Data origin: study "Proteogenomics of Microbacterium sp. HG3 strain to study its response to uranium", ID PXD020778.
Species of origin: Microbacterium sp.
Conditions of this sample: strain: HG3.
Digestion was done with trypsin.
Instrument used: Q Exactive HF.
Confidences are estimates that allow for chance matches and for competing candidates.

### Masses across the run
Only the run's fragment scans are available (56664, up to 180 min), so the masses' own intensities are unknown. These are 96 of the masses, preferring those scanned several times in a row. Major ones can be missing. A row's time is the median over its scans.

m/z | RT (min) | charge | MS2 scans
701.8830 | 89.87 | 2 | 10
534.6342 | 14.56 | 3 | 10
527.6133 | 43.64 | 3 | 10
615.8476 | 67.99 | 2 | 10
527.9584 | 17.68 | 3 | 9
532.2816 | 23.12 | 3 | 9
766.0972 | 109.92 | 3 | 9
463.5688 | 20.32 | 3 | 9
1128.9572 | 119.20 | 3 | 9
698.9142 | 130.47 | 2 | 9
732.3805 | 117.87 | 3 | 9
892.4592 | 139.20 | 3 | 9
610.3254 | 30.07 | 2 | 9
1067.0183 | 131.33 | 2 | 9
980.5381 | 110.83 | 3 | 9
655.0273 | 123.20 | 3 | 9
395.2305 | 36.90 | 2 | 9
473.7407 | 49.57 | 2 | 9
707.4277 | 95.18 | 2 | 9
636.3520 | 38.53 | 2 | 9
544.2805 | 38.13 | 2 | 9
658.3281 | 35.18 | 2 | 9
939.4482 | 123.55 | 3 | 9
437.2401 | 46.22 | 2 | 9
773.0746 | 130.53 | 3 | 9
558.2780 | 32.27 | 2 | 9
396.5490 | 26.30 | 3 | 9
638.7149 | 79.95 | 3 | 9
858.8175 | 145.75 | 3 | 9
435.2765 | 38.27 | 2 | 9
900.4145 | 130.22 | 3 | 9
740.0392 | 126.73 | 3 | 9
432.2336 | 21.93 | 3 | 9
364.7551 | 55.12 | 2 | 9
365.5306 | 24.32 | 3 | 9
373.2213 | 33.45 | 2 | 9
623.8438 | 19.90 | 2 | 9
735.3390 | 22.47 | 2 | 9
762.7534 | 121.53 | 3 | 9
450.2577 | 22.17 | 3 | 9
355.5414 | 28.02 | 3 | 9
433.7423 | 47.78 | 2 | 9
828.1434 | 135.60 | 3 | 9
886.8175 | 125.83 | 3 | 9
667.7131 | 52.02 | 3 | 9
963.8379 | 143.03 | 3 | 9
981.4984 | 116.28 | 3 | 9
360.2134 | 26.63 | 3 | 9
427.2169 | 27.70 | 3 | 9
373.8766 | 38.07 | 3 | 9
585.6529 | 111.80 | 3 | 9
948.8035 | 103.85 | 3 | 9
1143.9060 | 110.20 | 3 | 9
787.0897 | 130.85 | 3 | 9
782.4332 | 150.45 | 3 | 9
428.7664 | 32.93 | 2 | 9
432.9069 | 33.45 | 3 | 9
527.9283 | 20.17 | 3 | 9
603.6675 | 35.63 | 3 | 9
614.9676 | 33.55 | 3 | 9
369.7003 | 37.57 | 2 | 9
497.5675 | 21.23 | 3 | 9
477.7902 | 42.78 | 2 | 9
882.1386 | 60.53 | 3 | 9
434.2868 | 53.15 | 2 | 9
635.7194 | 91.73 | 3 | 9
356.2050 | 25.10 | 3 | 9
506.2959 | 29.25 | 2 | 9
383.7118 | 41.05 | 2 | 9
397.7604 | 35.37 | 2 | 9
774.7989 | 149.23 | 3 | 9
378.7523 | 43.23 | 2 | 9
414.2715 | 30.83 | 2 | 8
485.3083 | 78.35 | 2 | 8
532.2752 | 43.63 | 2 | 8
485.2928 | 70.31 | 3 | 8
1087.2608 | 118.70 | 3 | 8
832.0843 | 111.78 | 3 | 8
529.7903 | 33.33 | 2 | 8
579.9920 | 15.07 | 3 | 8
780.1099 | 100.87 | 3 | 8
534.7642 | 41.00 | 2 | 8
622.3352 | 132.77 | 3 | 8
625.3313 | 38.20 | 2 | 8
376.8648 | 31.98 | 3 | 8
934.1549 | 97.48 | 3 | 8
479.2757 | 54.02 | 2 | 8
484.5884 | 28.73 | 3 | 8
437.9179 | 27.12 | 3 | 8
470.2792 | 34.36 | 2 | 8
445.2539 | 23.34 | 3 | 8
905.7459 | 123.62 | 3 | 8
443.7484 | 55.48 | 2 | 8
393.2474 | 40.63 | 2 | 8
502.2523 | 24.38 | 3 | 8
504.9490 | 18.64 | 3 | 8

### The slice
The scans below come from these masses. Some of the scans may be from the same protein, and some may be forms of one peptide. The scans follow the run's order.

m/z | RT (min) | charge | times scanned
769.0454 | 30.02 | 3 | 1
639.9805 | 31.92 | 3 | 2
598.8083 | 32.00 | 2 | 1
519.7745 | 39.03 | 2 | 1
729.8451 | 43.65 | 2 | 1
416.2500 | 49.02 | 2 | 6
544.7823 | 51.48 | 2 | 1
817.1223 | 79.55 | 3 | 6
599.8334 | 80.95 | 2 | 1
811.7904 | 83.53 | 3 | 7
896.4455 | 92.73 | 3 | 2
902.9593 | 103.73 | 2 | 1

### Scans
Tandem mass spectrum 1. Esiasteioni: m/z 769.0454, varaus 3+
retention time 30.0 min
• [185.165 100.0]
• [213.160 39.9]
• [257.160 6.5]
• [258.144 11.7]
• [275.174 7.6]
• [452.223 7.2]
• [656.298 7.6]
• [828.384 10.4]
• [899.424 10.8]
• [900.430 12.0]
Identified fragments: 275.174 [y2 +QK]; 656.298 [y5 +HED]; 828.384 [y7 +TA]; 899.424 [y8 +A]; 213.160 [b2 +VI]; 257.160 [y2-H2O]; 258.144 [y2-NH3]; 185.165 [a2]; 900.430 [y8+i]
Best match: VISGVHAETHDFLATAHEDQK (0.90)

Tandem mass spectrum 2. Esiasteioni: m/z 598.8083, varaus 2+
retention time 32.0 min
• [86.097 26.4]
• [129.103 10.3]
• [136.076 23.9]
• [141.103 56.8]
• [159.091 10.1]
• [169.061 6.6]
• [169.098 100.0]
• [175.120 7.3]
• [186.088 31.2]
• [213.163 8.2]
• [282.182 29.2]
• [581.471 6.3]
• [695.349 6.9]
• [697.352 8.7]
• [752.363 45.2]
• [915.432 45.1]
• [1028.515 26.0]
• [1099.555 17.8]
Identified fragments: 175.120 [y1 +R]; 695.349 [y6]; 752.363 [y7 +G]; 915.432 [y8 +Y]; 1028.515 [y9 +L]; 1099.555 [y10 +A]; 169.098 [b2 +PA]; 282.182 [b3 +L]; 141.103 [a2]; 86.097 [immonium L/I]; 136.076 [immonium Y]
Best match: PALYGAQYSAR (0.99)

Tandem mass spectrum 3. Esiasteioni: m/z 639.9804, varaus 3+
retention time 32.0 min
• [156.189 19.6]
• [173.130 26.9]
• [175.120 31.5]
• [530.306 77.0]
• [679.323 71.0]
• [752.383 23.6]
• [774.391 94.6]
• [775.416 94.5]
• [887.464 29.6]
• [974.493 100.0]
Identified fragments: 175.120 [y1 +R]; 530.306 [y4 +LQN]; 887.464 [y7 +LED]; 974.493 [y8 +S]; 679.323 [b5]; 752.383 [b6-CH4SO]
Best match: M[+15.9949]REVFHQSLEDLQNR (0.90)

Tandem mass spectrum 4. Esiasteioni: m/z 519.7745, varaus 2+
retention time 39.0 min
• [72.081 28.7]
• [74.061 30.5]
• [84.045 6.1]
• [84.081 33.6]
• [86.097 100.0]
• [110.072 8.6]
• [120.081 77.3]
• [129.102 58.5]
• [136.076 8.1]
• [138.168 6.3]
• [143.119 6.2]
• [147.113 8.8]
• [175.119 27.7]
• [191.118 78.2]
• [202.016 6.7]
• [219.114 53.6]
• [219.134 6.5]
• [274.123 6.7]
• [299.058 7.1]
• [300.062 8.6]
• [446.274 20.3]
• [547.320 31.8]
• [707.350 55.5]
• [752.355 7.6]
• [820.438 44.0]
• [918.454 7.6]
Identified fragments: 175.119 [y1 +R]; 446.274 [y4 +TVA]; 547.320 [y5 +T]; 707.350 [y6 +C[+57.0215]]; 820.438 [y7 +L]; 219.114 [b2 +AF]; 191.118 [a2]; 274.123 [internal LC[+57.0215]]; 72.081 [immonium V]; 74.061 [immonium T]; 86.097 [immonium L/I]; 120.081 [immonium F]
Best match: AFLC[+57.0215]TTVAR (0.99)

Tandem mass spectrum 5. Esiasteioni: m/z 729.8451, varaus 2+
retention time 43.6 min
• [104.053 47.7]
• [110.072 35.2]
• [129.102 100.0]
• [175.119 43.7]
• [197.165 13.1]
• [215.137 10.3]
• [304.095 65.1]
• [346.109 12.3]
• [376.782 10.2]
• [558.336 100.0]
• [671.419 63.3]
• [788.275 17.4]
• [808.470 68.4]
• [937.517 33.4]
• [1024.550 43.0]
Identified fragments: 175.119 [y1 +R]; 558.336 [y5]; 671.419 [y6 +I]; 808.470 [y7 +H]; 937.517 [y8 +E]; 1024.550 [y9 +S]; 304.095 [b3 +MGD]; 788.275 [b7]; 104.053 [immonium M]; 110.072 [immonium H]
Best match: MGDMSEHIAQLAR (0.99)

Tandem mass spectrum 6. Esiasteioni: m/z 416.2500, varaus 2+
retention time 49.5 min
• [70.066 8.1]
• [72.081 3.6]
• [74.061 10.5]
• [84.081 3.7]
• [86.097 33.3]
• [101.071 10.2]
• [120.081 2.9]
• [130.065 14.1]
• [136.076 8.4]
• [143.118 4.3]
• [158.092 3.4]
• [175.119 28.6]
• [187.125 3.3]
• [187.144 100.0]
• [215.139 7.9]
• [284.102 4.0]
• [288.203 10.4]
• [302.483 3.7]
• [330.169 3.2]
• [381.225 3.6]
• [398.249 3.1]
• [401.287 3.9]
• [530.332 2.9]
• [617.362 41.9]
Identified fragments: 175.119 [y1 +R]; 288.203 [y2 +L]; 401.287 [y3 +L]; 530.332 [y4 +E]; 617.362 [y5 +S]; 215.139 [b2 +TL]; 158.092 [y1-NH3]; 74.061 [a1]; 187.144 [a2]; 86.097 [immonium L/I]
Best match: TLSELLR (0.99)

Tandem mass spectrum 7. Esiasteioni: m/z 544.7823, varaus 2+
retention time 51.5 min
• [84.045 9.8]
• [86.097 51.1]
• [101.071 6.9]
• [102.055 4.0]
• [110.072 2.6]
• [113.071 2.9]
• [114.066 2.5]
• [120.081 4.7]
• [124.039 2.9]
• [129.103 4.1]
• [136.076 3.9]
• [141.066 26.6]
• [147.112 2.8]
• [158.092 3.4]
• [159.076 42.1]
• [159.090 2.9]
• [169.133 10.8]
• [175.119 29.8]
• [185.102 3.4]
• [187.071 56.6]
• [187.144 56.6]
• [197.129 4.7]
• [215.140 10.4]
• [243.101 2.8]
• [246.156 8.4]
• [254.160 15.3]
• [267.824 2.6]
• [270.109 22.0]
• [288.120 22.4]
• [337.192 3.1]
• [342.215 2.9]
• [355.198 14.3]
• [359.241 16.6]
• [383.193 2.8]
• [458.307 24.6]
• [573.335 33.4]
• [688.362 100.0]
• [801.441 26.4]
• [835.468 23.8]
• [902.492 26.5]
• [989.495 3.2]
Identified fragments: 175.119 [y1 +R]; 246.156 [y2 +A]; 359.241 [y3 +L]; 458.307 [y4 +V]; 573.335 [y5 +D]; 688.362 [y6 +D]; 801.441 [y7 +I]; 902.492 [y8 +T]; 187.071 [b2 +GE]; 288.120 [b3 +T]; 158.092 [y1-NH3]; 342.215 [y3-NH3]; 270.109 [b3-H2O]; 383.193 [b4-H2O]; 159.076 [a2]; 187.144 [internal TI-CO]; 197.129 [internal TI-H2O]; 215.140 [internal TI]; 84.045 [immonium E-H2O]; 86.097 [immonium L/I]; 102.055 [immonium E]
Best match: GETIDDVLAR (0.99)

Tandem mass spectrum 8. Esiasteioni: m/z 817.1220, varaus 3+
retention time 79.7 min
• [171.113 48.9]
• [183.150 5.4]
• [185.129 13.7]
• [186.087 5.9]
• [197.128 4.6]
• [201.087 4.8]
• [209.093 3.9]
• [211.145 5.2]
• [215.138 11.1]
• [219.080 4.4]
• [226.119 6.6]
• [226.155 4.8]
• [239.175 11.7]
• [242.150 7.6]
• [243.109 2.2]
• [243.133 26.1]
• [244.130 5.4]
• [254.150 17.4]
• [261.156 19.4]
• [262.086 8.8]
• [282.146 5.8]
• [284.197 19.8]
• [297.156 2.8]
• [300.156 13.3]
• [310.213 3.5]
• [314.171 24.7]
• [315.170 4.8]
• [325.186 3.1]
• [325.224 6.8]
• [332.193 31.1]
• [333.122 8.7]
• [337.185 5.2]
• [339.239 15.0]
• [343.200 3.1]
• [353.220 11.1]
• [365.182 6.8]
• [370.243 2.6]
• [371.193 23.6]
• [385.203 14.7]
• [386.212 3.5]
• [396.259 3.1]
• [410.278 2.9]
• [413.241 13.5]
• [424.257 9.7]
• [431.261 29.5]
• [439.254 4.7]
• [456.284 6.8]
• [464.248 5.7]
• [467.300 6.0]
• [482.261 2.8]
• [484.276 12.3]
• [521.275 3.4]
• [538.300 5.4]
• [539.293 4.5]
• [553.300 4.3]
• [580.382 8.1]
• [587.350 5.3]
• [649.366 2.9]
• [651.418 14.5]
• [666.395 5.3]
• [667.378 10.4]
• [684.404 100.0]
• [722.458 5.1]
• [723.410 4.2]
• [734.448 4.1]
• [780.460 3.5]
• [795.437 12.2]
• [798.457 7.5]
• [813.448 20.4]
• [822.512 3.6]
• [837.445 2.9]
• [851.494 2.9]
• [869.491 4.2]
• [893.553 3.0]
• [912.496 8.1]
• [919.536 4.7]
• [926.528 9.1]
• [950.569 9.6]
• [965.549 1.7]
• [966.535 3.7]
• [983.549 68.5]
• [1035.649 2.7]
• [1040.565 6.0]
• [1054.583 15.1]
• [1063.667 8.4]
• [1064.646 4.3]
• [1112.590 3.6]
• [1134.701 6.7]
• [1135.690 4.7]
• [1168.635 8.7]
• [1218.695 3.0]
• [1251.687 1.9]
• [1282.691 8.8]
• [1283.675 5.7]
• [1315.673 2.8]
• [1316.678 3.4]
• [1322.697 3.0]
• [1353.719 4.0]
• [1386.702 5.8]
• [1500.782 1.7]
Identified fragments: 261.156 [y2 +NK]; 332.193 [y3 +A]; 431.261 [y4 +V]; 587.350 [y6 +GV]; 684.404 [y7 +P]; 813.448 [y8 +E]; 926.528 [y9 +L]; 983.549 [y10 +G]; 1054.583 [y11 +A]; 1168.635 [y12 +N]; 1315.673 [y13 +M[+15.9949]]; 1386.702 [y14 +A]; 171.113 [b2 +VA]; 284.197 [b3 +I]; 413.241 [b4 +E]; 484.276 [b5 +A]; 822.512 [b8 +PLK]; 950.569 [b9 +Q]; 1134.701 [b11 +IA]; 244.130 [y2-NH3]; 315.170 [y3-NH3]; 667.378 [y7-NH3]; 795.437 [y8-H2O]; 965.549 [y10-H2O]; 966.535 [y10-NH3]; 1322.697 [y14-CH4SO]; 456.284 [a5]; 183.150 [internal PL-CO]; 185.129 [internal AI]; 186.087 [internal NA]; 201.087 [internal EA]; 211.145 [internal PL]; 215.138 [internal IE-CO]; 219.080 [internal AM[+15.9949]]; 242.150 [internal QI]; 243.109 [internal NAG]; 243.133 [internal IE]; 254.150 [internal PGV]; 262.086 [internal M[+15.9949]N]; 282.146 [internal GLE-H2O]; 300.156 [internal GLE]; 314.171 [internal AIE]; 333.122 [internal AM[+15.9949]N]; 339.239 [internal PLK]; 353.220 [internal PGVV]; 370.243 [internal LKQ]; 371.193 [internal AGLE]; 410.278 [internal APLK]; 424.257 [internal PGVVA]; 467.300 [internal PLKQ]; 538.300 [internal PGVVAN]; 580.382 [internal PLKQI]; 651.418 [internal PLKQIA]; 1316.678 [y13+i]
Best match: VAIEAPLKQIAM[+15.9949]NAGLEPGVVANK (0.99)

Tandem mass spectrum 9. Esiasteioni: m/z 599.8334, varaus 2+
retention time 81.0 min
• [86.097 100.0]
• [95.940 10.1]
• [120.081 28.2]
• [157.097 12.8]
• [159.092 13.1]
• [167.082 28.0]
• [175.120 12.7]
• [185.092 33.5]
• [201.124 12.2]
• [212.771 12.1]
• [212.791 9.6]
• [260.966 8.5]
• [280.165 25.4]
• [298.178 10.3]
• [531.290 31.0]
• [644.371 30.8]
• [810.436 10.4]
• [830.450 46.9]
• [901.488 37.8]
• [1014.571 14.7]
Identified fragments: 175.120 [y1 +R]; 531.290 [y5]; 644.371 [y6 +L]; 830.450 [y7 +W]; 901.488 [y8 +A]; 1014.571 [y9 +L]; 185.092 [b2 +PS]; 298.178 [b3 +L]; 167.082 [b2-H2O]; 280.165 [b3-H2O]; 157.097 [a2]; 201.124 [internal SL]; 86.097 [immonium L/I]; 159.092 [immonium W]
Best match: PSLAWLGEVAR (0.99)

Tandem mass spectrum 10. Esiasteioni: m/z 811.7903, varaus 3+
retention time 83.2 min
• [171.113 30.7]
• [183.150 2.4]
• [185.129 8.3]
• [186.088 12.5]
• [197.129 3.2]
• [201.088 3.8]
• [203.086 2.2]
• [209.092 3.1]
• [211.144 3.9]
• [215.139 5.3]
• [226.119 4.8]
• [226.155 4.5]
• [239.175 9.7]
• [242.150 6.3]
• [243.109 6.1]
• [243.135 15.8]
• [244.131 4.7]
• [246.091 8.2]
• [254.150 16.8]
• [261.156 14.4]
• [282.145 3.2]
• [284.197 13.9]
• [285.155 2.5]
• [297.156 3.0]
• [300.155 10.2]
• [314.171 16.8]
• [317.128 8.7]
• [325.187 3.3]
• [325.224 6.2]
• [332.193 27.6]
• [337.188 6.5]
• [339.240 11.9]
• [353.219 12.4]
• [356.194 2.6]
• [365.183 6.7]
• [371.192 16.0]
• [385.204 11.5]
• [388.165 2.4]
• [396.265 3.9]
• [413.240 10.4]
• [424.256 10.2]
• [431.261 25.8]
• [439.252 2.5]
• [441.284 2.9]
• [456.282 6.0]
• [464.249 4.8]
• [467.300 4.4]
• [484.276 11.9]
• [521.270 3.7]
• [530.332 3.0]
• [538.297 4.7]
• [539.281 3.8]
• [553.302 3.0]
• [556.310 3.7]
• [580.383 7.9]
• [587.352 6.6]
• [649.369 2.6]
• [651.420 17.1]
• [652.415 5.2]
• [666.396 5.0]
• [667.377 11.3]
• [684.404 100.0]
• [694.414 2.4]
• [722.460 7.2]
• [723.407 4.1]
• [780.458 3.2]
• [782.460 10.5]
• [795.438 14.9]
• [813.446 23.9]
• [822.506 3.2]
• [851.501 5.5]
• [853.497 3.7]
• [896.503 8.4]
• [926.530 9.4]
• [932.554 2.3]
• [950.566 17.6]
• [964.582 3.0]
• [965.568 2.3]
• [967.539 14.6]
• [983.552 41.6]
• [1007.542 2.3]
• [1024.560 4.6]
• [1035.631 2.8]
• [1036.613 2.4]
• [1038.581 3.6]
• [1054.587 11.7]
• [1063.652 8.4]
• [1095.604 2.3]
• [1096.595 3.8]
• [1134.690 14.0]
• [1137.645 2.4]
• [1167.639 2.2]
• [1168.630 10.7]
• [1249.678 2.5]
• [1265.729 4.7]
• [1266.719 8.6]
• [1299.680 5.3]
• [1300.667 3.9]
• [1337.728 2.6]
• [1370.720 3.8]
Against scan 8, the neutral mass is about 16.00 Da lighter. Shared peaks include scan 8's y4, y6, y7, y8, y9, y10, y11 and y12. Moved by the same mass: that scan's y13 to 1299.680, y14 to 1370.720.
Identified fragments: 261.156 [y2 +NK]; 332.193 [y3 +A]; 431.261 [y4 +V]; 530.332 [y5 +V]; 587.352 [y6 +G]; 684.404 [y7 +P]; 813.446 [y8 +E]; 926.530 [y9 +L]; 983.552 [y10 +G]; 1054.587 [y11 +A]; 1168.630 [y12 +N]; 1299.680 [y13 +M]; 1370.720 [y14 +A]; 1167.639 [y23^2]; 171.113 [b2 +VA]; 284.197 [b3 +I]; 413.240 [b4 +E]; 484.276 [b5 +A]; 694.414 [b7 +PL]; 822.506 [b8 +K]; 950.566 [b9 +Q]; 1063.652 [b10 +I]; 1134.690 [b11 +A]; 1265.729 [b12 +M]; 244.131 [y2-NH3]; 667.377 [y7-NH3]; 795.438 [y8-H2O]; 932.554 [b9-H2O]; 456.282 [a5]; 183.150 [internal PL-CO]; 185.129 [internal AI]; 186.088 [internal NA]; 201.088 [internal EA]; 203.086 [internal AM]; 211.144 [internal PL]; 215.139 [internal IE-CO]; 242.150 [internal QI]; 243.109 [internal NAG]; 243.135 [internal IE]; 246.091 [internal MN]; 254.150 [internal PGV]; 282.145 [internal GLE-H2O]; 285.155 [internal VAN]; 300.155 [internal GLE]; 314.171 [internal AIE]; 317.128 [internal AMN]; 339.240 [internal PLK]; 353.219 [internal PGVV]; 356.194 [internal NAGL]; 371.192 [internal AGLE]; 388.165 [internal AMNA]; 424.256 [internal PGVVA]; 441.284 [internal KQIA]; 467.300 [internal PLKQ]; 538.297 [internal PGVVAN]; 580.383 [internal PLKQI]; 651.420 [internal PLKQIA]
Best match: VAIEAPLKQIAMNAGLEPGVVANK (0.99)

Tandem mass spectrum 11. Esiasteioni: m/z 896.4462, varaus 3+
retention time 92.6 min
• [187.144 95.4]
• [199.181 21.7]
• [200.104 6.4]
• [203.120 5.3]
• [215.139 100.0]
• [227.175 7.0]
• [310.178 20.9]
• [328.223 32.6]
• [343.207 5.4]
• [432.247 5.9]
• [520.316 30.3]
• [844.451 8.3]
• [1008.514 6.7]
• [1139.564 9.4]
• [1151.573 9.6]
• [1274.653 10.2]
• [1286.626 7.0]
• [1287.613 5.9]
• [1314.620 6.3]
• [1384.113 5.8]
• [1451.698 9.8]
Identified fragments: -
Best match: unassigned

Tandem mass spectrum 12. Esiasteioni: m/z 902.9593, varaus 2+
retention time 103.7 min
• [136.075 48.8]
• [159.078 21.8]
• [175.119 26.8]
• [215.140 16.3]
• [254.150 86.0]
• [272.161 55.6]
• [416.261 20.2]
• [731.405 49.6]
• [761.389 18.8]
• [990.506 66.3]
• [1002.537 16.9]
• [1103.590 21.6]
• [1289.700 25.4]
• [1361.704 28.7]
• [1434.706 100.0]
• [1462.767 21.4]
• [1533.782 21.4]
Identified fragments: 175.119 [y1 +R]; 416.261 [y3 +QL]; 731.405 [y6 +SID]; 990.506 [y8 +MQ]; 1103.590 [y9 +I]; 159.078 [b2 +AS]; 272.161 [b3 +L]; 254.150 [b3-H2O]
Best match: ASLVSDEIMQSIDQLR (0.99)

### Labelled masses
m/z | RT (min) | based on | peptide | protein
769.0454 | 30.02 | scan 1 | VISGVHAETHDFLATAHEDQK | lysA
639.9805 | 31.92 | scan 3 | M[+15.9949]REVFHQSLEDLQNR | Phosphate-specific transport system accessory protein PhoU (A0A4Y4B596)
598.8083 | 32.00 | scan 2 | PALYGAQYSAR | lysA
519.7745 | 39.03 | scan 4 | AFLC[+57.0215]TTVAR | lysA
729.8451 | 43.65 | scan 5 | MGDMSEHIAQLAR | Phosphate-specific transport system accessory protein PhoU (A0A4Y4B596)
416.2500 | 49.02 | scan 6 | TLSELLR | Phosphate-specific transport system accessory protein PhoU (A0A4Y4B596)
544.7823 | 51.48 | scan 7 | GETIDDVLAR | lysA
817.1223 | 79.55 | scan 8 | VAIEAPLKQIAM[+15.9949]NAGLEPGVVANK | -
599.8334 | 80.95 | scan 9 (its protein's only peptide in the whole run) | PSLAWLGEVAR | Glycoside hydrolase family 1 protein (A0AAD3X3M7) (rests on one peptide)
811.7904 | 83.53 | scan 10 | VAIEAPLKQIAMNAGLEPGVVANK | -
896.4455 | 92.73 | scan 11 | no label | -
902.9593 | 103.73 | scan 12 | ASLVSDEIMQSIDQLR | -

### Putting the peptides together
- Scans 1, 2, 4 and 7: 4 peptides of Diaminopimelate decarboxylase (lysA, A0AAD3X6Q1, Microbacterium maritypicum). These scans cover residues 95-103, 184-204, 359-369 and 449-458 of its 472 residues.
- Scans 3, 5 and 6: 3 peptides of Phosphate-specific transport system accessory protein PhoU (MLI01_05350, A0A4Y4B596, Microbacterium maritypicum). These scans cover residues 5-19, 97-109 and 138-144 of its 240 residues.